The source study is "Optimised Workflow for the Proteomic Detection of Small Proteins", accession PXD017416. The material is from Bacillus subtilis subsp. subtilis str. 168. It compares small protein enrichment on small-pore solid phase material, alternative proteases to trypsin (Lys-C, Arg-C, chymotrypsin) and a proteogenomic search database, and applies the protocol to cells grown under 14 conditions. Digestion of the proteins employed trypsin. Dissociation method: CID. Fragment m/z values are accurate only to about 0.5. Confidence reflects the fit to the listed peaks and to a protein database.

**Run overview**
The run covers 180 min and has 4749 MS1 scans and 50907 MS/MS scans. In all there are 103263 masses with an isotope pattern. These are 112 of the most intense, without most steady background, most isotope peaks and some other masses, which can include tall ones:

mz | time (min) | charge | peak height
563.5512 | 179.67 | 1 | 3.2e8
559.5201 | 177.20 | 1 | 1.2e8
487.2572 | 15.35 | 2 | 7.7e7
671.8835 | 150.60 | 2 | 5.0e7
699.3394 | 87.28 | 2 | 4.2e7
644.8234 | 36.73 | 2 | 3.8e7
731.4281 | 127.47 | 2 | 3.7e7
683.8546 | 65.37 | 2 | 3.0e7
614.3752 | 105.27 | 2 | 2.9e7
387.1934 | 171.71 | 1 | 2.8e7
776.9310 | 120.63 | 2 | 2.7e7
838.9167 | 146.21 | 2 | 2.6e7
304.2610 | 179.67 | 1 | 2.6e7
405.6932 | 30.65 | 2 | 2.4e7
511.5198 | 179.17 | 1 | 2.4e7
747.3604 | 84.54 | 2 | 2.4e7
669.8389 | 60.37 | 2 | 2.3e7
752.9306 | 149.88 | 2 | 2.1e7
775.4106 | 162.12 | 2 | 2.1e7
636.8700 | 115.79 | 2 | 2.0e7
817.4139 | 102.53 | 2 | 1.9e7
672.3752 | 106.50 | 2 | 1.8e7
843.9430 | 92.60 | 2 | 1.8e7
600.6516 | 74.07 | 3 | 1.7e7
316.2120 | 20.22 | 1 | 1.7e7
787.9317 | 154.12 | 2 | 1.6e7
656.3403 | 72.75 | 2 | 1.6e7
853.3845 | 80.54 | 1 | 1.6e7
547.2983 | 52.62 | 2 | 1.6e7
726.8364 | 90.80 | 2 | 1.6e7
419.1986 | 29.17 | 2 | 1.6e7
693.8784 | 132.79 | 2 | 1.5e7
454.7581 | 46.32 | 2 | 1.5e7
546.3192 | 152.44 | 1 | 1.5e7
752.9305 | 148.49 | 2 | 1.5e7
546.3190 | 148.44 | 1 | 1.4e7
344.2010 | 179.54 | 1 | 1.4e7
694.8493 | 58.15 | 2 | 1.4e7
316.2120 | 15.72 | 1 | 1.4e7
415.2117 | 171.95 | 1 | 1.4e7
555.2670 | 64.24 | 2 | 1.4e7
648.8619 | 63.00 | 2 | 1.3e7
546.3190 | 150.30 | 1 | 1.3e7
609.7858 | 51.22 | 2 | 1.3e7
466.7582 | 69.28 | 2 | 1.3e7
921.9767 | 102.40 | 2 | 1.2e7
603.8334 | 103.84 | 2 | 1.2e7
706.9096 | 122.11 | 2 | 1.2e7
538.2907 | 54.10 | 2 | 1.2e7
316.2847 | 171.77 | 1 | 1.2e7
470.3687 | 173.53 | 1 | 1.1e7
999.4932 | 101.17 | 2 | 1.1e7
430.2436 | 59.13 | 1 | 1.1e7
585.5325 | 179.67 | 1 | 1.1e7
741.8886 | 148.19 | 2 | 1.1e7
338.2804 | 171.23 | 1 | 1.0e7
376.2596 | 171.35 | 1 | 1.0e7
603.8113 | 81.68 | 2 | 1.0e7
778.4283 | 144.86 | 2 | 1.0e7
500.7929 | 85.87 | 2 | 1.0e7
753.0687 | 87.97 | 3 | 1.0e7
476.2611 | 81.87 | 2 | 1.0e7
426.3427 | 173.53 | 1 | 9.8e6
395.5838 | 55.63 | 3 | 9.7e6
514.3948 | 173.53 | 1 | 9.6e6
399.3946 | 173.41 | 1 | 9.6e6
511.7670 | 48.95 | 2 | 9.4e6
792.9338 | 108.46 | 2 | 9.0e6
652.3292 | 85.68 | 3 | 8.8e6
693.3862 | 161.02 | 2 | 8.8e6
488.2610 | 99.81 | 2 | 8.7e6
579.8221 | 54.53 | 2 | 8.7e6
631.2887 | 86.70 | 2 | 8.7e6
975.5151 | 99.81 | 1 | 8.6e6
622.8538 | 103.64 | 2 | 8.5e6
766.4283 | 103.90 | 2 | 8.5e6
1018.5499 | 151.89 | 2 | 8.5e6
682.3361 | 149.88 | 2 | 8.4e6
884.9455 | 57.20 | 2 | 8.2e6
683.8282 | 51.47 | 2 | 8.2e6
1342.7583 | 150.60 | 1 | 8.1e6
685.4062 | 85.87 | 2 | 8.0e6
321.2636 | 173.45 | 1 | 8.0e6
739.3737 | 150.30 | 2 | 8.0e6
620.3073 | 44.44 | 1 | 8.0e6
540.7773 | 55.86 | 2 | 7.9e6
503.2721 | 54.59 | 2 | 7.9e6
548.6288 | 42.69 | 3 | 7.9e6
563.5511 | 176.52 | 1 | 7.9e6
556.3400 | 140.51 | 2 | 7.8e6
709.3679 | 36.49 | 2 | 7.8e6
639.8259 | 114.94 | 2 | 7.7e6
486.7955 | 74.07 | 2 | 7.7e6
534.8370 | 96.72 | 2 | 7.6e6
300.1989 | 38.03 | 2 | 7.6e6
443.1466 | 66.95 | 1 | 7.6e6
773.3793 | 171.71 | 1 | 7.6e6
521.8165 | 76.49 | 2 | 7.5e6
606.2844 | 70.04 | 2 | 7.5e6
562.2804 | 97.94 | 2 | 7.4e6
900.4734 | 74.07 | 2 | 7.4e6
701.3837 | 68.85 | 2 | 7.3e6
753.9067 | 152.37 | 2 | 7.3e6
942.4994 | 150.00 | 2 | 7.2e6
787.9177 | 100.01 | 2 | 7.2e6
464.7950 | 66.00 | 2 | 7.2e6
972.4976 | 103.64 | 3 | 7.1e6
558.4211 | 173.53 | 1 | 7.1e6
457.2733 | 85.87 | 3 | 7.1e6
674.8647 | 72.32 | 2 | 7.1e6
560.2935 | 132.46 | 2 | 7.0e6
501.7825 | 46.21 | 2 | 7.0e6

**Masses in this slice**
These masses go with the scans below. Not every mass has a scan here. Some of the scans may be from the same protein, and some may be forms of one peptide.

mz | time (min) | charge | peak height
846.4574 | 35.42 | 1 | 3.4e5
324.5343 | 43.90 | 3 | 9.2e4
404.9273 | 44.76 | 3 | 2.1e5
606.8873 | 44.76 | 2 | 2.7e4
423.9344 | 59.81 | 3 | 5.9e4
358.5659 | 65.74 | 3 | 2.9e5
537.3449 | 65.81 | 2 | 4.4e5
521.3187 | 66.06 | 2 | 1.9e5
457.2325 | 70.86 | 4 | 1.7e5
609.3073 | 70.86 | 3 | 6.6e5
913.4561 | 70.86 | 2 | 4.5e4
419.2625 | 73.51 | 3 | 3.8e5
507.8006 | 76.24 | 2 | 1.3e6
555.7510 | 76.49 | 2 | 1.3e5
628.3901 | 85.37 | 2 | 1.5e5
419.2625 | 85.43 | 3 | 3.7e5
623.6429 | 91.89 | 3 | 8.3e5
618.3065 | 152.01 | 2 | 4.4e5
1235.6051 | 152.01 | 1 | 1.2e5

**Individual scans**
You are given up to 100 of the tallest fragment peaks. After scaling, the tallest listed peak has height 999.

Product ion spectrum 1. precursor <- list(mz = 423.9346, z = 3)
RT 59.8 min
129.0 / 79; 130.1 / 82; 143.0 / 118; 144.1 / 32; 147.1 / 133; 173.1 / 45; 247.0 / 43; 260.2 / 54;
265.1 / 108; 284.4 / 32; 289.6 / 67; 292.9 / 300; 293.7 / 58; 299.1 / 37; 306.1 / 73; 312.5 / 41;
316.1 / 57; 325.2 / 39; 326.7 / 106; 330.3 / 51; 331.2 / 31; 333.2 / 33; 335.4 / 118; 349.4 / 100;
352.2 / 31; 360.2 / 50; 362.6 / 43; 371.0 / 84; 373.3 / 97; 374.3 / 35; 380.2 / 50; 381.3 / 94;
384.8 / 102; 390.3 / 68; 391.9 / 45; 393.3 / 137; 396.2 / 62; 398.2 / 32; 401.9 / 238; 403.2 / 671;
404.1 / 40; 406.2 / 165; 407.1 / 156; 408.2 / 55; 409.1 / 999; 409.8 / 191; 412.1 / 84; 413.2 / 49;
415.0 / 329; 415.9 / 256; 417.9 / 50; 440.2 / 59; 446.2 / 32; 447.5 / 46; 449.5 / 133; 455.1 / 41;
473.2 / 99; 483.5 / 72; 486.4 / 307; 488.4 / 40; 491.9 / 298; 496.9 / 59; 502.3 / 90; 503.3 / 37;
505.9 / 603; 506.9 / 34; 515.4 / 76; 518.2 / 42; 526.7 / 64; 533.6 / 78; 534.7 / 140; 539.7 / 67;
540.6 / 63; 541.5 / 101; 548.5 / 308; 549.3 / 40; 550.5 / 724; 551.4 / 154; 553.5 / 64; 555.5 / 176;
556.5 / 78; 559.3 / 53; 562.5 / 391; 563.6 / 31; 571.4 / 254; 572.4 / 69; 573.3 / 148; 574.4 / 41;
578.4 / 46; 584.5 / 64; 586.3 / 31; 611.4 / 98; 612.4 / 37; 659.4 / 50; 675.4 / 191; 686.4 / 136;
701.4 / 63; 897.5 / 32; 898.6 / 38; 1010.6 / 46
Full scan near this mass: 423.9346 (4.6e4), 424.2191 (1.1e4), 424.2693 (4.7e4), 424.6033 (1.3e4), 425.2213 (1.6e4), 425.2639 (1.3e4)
Rank 1: [+57.0215]-LKREIAEILK, favoured
Labelled peaks: 147.1 [y1+], 260.2 [y2+], 373.3 [y3+], 502.3 [y4+], 573.3 [y5+], 686.4 [y6+], 486.4 [y8++], 550.5 [y9++], 299.1 [b2+], 292.9 [b4++], 349.4 [b5++], 384.8 [b6++], 897.5 [b7+], 449.5 [b7++], 1010.6 [b8+], 505.9 [b8++], 562.5 [b9++], 130.1 [y1-NH3+], 541.5 [y9-H2O++], 143.0 [a1+], 374.3 [y3+ M+1], 503.3 [y4+ M+1], 574.4 [y5+ M+1]

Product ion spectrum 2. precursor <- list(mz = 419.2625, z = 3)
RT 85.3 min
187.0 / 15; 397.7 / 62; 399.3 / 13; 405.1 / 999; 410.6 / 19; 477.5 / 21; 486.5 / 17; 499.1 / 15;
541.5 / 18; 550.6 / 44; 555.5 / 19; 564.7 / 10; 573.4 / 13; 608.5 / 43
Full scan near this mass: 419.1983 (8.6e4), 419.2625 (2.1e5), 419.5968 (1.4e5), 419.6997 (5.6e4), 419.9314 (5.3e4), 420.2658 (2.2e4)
Rank 1: [+43.0058]-LKREIAEILK, outside chance
Labelled peaks: 573.4 [y5+], 550.6 [y9++], 477.5 [y8-H2O++]

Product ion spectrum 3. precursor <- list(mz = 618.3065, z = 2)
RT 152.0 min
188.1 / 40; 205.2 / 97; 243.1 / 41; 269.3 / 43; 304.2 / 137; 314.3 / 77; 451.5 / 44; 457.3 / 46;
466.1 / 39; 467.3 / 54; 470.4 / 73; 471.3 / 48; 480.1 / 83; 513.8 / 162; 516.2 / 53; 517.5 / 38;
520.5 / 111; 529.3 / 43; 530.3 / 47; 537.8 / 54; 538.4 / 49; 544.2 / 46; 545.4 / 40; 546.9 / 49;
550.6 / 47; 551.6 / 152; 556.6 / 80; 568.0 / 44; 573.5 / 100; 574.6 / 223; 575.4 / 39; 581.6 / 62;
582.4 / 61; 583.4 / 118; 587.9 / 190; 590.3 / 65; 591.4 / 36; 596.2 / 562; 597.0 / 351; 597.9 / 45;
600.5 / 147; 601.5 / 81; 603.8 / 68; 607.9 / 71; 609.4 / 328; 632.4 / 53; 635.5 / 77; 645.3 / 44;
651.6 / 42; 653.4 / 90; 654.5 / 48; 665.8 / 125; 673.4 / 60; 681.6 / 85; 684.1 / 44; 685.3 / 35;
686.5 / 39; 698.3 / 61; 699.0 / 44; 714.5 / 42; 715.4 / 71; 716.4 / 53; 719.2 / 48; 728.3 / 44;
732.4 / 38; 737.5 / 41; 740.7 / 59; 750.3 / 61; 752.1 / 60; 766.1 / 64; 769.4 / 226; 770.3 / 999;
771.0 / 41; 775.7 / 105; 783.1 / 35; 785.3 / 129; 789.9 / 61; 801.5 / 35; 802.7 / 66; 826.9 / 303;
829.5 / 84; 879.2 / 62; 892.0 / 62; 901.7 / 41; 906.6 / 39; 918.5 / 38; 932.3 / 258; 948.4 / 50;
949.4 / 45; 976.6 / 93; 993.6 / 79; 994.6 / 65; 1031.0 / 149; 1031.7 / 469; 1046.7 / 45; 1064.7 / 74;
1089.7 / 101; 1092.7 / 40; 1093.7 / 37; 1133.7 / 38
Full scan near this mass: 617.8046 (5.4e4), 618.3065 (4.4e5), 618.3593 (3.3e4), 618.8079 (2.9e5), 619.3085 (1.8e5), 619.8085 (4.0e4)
Rank 1: [+43.0058]-QAGGEVLAYVW, probable
Labelled peaks: 205.2 [y1+], 304.2 [y2+], 467.3 [y3+], 538.4 [y4+], 993.6 [y9+], 1064.7 [y10+], 243.1 [b2+], 698.3 [b7+], 769.4 [b8+], 932.3 [b9+], 1031.7 [b10+], 918.5 [y8-H2O+], 609.4 [precursor-H2O++]

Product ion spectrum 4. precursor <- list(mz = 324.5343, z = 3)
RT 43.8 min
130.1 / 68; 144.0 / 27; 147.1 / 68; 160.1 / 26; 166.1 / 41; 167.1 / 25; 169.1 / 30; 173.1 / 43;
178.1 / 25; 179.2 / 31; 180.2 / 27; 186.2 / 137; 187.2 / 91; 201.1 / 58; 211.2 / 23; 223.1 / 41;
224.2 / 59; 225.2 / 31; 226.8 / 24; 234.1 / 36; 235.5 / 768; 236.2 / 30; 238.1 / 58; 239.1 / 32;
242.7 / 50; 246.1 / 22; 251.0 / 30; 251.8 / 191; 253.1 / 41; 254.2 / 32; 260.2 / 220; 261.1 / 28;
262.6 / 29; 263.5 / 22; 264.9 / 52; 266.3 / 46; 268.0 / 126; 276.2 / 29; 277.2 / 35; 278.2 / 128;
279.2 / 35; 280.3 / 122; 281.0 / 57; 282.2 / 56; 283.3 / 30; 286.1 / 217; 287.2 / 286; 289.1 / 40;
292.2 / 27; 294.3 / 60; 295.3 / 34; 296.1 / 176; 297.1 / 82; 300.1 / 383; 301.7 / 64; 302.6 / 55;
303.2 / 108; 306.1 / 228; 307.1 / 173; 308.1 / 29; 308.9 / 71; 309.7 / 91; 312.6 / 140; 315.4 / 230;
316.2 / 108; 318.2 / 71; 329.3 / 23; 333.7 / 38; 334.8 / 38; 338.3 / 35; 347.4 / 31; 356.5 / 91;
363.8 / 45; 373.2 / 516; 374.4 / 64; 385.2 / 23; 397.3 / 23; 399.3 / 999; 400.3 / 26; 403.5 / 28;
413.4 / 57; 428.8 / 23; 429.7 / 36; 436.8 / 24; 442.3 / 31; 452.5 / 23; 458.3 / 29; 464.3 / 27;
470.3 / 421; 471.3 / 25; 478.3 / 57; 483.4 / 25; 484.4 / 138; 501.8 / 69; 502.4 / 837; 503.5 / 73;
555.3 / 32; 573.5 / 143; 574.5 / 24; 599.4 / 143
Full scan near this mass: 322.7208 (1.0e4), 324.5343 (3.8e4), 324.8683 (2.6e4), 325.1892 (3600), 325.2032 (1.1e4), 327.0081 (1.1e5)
Rank 1: REIAEILK, secure
Labelled peaks: 260.2 [y2+], 373.2 [y3+], 502.4 [y4+], 251.8 [y4++], 573.5 [y5+], 287.2 [y5++], 286.1 [b2+], 399.3 [b3+], 470.3 [b4+], 235.5 [b4++], 599.4 [b5+], 300.1 [b5++], 374.4 [y3+ M+1], 400.3 [b3+ M+1], 471.3 [b4+ M+1], 503.5 [y4+ M+1], 574.5 [y5+ M+1]

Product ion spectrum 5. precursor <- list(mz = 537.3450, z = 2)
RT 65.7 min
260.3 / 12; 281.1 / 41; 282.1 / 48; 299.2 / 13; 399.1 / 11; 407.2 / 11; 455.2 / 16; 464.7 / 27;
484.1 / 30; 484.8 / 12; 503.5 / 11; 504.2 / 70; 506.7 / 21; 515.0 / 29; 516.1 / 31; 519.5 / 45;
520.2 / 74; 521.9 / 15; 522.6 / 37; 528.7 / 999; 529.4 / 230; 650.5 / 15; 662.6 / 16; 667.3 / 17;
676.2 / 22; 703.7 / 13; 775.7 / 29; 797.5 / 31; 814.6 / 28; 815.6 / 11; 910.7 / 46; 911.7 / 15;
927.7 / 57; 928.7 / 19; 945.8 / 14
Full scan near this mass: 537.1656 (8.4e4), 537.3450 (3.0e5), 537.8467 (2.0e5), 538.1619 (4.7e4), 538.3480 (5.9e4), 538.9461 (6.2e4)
Rank 1: QGIIRVFLK, secure
Labelled peaks: 260.3 [y2+], 775.7 [y6+], 814.6 [b7+], 927.7 [b8+], 797.5 [b7-NH3+], 910.7 [b8-NH3+], 528.7 [precursor-H2O++], 815.6 [b7+ M+1], 911.7 [b8-NH3+ M+1]

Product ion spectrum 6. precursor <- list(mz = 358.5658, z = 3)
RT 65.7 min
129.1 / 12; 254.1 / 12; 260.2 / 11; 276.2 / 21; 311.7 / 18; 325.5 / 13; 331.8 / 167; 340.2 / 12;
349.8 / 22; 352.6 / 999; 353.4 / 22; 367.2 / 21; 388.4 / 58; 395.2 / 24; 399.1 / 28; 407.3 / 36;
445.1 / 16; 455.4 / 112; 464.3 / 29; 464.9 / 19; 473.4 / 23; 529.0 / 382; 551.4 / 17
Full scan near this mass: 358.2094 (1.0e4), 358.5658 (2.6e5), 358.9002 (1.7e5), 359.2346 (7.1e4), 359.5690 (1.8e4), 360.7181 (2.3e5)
Rank 1: QGIIRVFLK, secure
Labelled peaks: 407.3 [y3+], 331.8 [y5++], 388.4 [y6++], 473.4 [y8++], 395.2 [b4-NH3+], 455.4 [b8-H2O++], 352.6 [precursor-H2O+++]

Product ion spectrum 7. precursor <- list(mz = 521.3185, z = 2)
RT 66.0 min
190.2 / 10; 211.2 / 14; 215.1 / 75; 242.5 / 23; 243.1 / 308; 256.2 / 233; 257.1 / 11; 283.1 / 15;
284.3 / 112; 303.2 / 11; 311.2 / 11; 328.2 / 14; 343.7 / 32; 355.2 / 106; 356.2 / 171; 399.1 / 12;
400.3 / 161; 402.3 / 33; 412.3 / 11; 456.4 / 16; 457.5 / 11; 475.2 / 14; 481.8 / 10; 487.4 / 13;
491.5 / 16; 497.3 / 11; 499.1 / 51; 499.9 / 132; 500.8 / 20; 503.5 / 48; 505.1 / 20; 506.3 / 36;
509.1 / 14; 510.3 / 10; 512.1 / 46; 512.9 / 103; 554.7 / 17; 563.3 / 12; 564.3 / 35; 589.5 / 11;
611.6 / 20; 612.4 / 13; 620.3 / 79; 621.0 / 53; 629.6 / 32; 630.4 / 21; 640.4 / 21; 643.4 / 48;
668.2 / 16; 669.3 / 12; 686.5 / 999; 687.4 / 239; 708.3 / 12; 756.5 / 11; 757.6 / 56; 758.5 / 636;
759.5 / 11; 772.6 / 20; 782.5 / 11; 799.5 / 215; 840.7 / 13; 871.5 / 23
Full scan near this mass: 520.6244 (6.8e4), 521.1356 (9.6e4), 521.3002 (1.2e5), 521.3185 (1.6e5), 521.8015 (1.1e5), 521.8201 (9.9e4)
Rank 1: none found

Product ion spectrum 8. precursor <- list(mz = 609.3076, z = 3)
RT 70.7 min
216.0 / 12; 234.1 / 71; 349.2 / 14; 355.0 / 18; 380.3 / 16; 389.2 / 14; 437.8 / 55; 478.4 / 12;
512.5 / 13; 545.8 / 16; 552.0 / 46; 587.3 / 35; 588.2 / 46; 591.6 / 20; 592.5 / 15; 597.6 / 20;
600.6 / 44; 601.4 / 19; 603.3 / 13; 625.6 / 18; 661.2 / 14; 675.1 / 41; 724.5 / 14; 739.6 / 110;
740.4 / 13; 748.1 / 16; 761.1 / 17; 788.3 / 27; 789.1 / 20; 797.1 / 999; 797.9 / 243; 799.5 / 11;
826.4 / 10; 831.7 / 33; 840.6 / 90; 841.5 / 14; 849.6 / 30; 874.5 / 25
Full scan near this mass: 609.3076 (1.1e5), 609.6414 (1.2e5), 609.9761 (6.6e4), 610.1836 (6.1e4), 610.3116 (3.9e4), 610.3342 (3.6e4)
Rank 1: REGFIRDVEFVEDSK, secure
Labelled peaks: 234.1 [y2+], 874.5 [b7+], 437.8 [b7++], 552.0 [b9++], 675.1 [b11++], 739.6 [b12++], 797.1 [b13++], 840.6 [b14++]

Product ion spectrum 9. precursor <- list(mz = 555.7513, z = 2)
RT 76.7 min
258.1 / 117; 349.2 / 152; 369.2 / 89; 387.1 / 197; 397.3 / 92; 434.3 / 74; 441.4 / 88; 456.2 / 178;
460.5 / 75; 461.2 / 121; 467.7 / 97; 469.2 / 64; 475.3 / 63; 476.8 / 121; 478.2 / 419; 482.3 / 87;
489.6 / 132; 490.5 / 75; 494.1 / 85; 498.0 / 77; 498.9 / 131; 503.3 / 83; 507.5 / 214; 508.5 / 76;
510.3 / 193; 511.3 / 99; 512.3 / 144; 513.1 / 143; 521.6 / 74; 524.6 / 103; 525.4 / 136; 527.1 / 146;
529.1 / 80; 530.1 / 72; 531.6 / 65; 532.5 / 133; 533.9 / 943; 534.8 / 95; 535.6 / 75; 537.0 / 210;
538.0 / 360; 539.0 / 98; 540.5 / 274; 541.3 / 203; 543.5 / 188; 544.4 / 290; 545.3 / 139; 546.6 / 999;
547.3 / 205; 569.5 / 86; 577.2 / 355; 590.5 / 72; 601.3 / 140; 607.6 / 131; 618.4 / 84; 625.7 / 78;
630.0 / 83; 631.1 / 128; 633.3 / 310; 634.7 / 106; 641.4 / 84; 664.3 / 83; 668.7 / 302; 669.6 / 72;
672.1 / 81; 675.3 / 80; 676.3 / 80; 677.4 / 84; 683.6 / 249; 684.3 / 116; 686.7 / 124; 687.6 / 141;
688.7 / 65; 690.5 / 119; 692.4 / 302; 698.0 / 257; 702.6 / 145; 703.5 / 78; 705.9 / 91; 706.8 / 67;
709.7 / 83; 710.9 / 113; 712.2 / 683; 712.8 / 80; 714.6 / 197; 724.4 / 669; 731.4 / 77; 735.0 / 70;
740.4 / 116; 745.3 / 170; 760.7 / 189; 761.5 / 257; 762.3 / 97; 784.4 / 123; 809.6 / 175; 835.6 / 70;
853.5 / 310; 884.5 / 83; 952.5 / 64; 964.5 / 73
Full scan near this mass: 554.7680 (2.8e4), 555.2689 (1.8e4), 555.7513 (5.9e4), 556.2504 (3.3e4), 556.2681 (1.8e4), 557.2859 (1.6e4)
Rank 1: [+43.0058]-DVEFVEDSK, probable
Labelled peaks: 349.2 [y3+], 478.2 [y4+], 577.2 [y5+], 724.4 [y6+], 853.5 [y7+], 952.5 [y8+], 476.8 [y8++], 258.1 [b2+], 387.1 [b3+], 633.3 [b5+], 964.5 [b8+], 369.2 [b3-H2O+], 546.6 [precursor-H2O++]

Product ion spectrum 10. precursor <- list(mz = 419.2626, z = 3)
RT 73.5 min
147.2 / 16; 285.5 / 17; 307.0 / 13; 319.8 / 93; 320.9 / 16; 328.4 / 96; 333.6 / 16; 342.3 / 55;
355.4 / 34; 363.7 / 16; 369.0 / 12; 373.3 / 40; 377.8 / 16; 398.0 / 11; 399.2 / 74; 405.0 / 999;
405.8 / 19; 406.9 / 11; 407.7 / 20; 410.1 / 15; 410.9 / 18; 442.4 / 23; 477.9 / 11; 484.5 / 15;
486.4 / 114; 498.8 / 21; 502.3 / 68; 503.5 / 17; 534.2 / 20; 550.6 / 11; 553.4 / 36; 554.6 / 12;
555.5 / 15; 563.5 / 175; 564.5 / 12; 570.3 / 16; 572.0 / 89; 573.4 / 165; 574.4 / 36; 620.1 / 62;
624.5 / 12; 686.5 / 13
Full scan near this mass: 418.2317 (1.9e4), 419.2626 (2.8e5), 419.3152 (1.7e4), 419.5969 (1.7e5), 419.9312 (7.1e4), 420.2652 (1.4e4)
Against scan 4, the neutral mass is about 284.18 Da heavier. Shared peaks include that scan's y3+, y4+ and y5+. Shifted by that mass, divided by the ion's charge: scan 4's b5++ to 442.4 (b7++ here).
Rank 1: [+43.0058]-LKREIAEILK, uncertain; LK[+43.0058]REIAEILK, outside chance
The site of the modification is ambiguous.
Labelled peaks for the first candidate: 373.3 [y3+], 502.3 [y4+], 573.4 [y5+], 486.4 [y8++], 342.3 [b5++], 442.4 [b7++], 498.8 [b8++], 355.4 [y3-H2O+], 553.4 [b4-NH3+], 503.5 [y4+ M+1], 554.6 [b4-NH3+ M+1], 574.4 [y5+ M+1]

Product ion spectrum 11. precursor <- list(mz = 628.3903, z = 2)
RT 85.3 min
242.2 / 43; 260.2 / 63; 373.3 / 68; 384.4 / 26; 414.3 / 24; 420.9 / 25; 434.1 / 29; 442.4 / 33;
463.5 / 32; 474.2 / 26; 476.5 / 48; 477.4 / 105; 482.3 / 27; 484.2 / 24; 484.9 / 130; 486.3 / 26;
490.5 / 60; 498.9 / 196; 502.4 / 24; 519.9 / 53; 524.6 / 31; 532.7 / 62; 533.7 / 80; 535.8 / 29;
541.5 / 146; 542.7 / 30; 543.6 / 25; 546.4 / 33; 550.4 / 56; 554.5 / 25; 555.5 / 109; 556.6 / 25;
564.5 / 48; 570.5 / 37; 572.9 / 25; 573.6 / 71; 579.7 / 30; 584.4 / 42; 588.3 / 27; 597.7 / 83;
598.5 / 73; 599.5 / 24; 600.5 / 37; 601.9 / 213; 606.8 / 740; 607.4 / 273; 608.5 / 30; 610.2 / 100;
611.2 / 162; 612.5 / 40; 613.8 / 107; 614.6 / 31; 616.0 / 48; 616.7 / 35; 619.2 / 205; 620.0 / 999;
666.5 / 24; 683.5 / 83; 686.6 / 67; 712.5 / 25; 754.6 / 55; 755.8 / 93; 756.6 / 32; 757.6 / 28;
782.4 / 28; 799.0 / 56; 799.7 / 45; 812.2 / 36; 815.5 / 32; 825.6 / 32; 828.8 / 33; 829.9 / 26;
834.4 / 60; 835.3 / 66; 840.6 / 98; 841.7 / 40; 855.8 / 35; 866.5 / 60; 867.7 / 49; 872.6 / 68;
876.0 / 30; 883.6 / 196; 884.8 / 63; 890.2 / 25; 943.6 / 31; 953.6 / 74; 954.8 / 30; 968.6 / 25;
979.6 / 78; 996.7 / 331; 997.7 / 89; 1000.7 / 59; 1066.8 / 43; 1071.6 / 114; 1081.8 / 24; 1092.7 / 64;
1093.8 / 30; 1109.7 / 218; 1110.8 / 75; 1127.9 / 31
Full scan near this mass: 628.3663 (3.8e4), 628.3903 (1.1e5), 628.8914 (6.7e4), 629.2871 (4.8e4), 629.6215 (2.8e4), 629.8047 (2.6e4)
Against scan 4, the neutral mass is about 284.18 Da heavier. Shared peaks include that scan's y2+, y3+ and y4+. Shifted by that mass: scan 4's b2+ to 570.5 (b4+ here), b3+ to 683.5 (b5+ here), b4+ to 754.6 (b6+ here), b5+ to 883.6 (b7+ here).
Rank 1: [+43.0058]-LKREIAEILK, probable
Labelled peaks: 260.2 [y2+], 373.3 [y3+], 502.4 [y4+], 686.6 [y6+], 815.5 [y7+], 570.5 [b4+], 683.5 [b5+], 754.6 [b6+], 883.6 [b7+], 996.7 [b8+], 498.9 [b8++], 1109.7 [b9+], 953.6 [y8-H2O+], 477.4 [y8-H2O++], 541.5 [y9-H2O++], 666.5 [b5-NH3+], 866.5 [b7-NH3+], 979.6 [b8-NH3+], 1092.7 [b9-NH3+], 555.5 [b9++ or y5-H2O+], 954.8 [y8-H2O+ M+1], 997.7 [b8+ M+1], 1093.8 [b9-NH3+ M+1], 1110.8 [b9+ M+1]

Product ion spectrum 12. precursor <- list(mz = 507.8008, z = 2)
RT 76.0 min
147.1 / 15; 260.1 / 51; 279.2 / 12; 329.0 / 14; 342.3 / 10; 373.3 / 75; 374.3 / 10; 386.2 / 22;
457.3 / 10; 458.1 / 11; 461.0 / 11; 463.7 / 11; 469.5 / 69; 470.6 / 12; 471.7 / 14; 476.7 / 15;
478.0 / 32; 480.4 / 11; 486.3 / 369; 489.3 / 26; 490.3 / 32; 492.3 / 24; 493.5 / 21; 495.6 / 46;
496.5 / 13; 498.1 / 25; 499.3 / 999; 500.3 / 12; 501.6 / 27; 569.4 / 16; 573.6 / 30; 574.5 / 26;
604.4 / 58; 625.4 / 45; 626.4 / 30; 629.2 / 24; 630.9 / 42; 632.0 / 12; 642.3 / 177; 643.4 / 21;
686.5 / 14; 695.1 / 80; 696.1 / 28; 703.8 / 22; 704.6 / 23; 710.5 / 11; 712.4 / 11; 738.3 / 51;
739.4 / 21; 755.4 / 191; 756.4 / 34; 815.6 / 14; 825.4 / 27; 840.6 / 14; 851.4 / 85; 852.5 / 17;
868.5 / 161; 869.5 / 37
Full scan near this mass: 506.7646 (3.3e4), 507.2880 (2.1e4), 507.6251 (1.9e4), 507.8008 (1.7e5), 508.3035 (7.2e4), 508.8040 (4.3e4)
Relative to scan 4, the neutral mass is about 43.01 Da heavier. Recurring here: that scan's y2+ and y3+. Moved by the same mass: scan 4's b5+ to 642.3.
Rank 1: [+43.0058]-REIAEILK, probable
Labelled peaks: 260.1 [y2+], 373.3 [y3+], 642.3 [b5+], 755.4 [b6+], 868.5 [b7+], 625.4 [b5-NH3+], 738.3 [b6-NH3+], 851.4 [b7-NH3+], 374.3 [y3+ M+1], 643.4 [b5+ M+1], 739.4 [b6-NH3+ M+1], 756.4 [b6+ M+1], 852.5 [b7-NH3+ M+1], 869.5 [b7+ M+1]

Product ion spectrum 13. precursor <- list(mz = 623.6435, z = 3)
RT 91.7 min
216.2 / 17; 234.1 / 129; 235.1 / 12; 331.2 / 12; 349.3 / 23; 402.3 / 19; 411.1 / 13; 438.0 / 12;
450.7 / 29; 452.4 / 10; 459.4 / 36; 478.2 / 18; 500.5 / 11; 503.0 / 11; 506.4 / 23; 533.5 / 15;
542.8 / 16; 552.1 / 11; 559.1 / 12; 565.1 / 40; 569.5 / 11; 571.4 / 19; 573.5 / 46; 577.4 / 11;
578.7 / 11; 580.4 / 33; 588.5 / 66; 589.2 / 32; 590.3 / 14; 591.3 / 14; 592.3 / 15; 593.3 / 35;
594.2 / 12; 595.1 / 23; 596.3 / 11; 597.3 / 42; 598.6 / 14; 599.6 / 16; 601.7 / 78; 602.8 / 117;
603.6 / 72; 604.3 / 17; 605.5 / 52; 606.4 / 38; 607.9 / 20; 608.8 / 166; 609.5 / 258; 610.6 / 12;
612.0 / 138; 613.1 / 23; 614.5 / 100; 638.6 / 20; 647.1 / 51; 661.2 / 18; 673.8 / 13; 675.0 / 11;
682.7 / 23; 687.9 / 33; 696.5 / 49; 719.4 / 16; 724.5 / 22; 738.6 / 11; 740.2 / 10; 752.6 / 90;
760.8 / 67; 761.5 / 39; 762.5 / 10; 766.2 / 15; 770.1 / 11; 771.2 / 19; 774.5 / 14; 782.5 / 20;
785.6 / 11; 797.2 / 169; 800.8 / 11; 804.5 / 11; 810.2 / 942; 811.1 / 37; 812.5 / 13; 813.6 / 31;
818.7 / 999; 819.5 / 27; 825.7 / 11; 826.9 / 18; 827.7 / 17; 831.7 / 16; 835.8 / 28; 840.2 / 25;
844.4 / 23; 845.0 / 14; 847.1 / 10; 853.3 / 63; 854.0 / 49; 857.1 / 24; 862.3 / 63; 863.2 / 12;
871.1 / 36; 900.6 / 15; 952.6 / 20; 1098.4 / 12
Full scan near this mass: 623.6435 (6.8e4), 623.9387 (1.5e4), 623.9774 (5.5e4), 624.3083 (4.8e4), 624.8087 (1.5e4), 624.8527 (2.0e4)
Relative to scan 8, the neutral mass is about 43.01 Da heavier. Recurring here: scan 8's y2+. Moved by the same mass, divided by the ion's charge: that scan's b7++ to 459.4, b9++ to 573.5, b11++ to 696.5, b12++ to 760.8, b13++ to 818.7.
Rank 1: [+43.0058]-REGFIRDVEFVEDSK, favoured
Labelled peaks: 234.1 [y2+], 349.3 [y3+], 724.5 [y6+], 853.3 [y7+], 952.6 [y8+], 612.0 [y10++], 459.4 [b7++], 573.5 [b9++], 647.1 [b10++], 696.5 [b11++], 760.8 [b12++], 818.7 [b13++]

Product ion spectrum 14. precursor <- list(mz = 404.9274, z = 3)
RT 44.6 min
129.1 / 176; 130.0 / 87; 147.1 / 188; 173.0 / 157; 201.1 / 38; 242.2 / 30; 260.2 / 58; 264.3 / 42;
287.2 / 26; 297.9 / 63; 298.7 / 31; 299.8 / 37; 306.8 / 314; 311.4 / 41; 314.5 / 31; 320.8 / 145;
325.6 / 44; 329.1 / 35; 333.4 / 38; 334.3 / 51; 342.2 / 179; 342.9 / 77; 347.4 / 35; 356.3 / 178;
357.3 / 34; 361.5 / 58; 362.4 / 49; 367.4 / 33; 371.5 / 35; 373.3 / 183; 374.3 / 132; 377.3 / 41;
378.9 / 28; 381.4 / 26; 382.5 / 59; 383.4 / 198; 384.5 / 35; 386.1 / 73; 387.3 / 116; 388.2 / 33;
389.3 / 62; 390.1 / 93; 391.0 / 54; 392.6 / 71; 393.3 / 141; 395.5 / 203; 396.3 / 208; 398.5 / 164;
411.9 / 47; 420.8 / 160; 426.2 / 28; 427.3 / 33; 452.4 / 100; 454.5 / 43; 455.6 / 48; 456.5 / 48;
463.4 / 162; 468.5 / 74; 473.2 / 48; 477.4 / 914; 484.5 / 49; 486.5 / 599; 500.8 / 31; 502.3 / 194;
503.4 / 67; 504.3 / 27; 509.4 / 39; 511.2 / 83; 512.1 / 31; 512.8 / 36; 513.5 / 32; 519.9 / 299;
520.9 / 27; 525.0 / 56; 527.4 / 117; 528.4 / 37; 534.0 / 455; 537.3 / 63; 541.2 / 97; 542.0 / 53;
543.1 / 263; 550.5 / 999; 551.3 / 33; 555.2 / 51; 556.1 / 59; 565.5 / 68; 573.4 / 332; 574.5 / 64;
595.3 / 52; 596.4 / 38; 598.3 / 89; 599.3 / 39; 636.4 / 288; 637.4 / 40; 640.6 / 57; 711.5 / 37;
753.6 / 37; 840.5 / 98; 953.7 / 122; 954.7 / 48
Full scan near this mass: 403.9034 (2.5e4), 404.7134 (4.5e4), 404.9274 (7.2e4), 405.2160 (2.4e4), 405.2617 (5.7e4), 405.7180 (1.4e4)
Against scan 11, the neutral mass is about 43.01 Da lighter. The peaks in common include scan 11's y2+, y3+ and y4+. Moved by the same mass, divided by the ion's charge: scan 11's b4+ to 527.4, b6+ to 711.5, b7+ to 840.5, b8+ to 953.7, b8++ to 477.4.
Rank 1: LKREIAEILK, secure
Labelled peaks: 147.1 [y1+], 260.2 [y2+], 373.3 [y3+], 502.3 [y4+], 573.4 [y5+], 486.5 [y8++], 550.5 [y9++], 527.4 [b4+], 320.8 [b5++], 711.5 [b6+], 840.5 [b7+], 420.8 [b7++], 953.7 [b8+], 477.4 [b8++], 534.0 [b9++], 129.1 [y1-H2O+], 503.4 [y4+ M+1], 528.4 [b4+ M+1], 574.5 [y5+ M+1], 954.7 [b8+ M+1]

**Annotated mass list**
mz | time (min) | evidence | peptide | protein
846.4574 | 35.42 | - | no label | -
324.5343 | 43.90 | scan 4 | REIAEILK | rpsH
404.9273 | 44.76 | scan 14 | LKREIAEILK | rpsH
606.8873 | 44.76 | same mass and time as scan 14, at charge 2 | LKREIAEILK | rpsH
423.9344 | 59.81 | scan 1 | [+57.0215]-LKREIAEILK (uncertain) | rpsH, if the peptide is right
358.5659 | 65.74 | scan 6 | QGIIRVFLK | rpsH
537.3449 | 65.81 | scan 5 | QGIIRVFLK | rpsH
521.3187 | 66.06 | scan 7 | no label | -
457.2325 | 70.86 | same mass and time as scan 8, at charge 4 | REGFIRDVEFVEDSK | rpsH
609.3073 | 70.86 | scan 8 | REGFIRDVEFVEDSK | rpsH
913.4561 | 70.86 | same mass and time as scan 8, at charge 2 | REGFIRDVEFVEDSK | rpsH
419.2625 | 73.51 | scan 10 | [+43.0058]-LKREIAEILK (site uncertain) | rpsH
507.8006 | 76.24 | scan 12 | [+43.0058]-REIAEILK | rpsH
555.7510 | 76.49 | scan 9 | [+43.0058]-DVEFVEDSK | rpsH
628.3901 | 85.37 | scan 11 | [+43.0058]-LKREIAEILK | rpsH
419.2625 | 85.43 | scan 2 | [+43.0058]-LKREIAEILK (only a guess) | rpsH, if the peptide is right
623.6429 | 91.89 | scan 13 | [+43.0058]-REGFIRDVEFVEDSK (uncertain) | rpsH, if the peptide is right
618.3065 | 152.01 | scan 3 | [+43.0058]-QAGGEVLAYVW | rpsH
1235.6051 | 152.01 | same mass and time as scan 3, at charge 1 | [+43.0058]-QAGGEVLAYVW | rpsH

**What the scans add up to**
- Scans 3, 4, 5, 6, 8, 9, 10, 11, 12 and 14: 6 peptides of Small ribosomal subunit protein uS8 (rpsH, P12879). These scans cover residues 32-65 and 122-132 of its 132 residues. Scans 1, 2 and 13 may belong here too.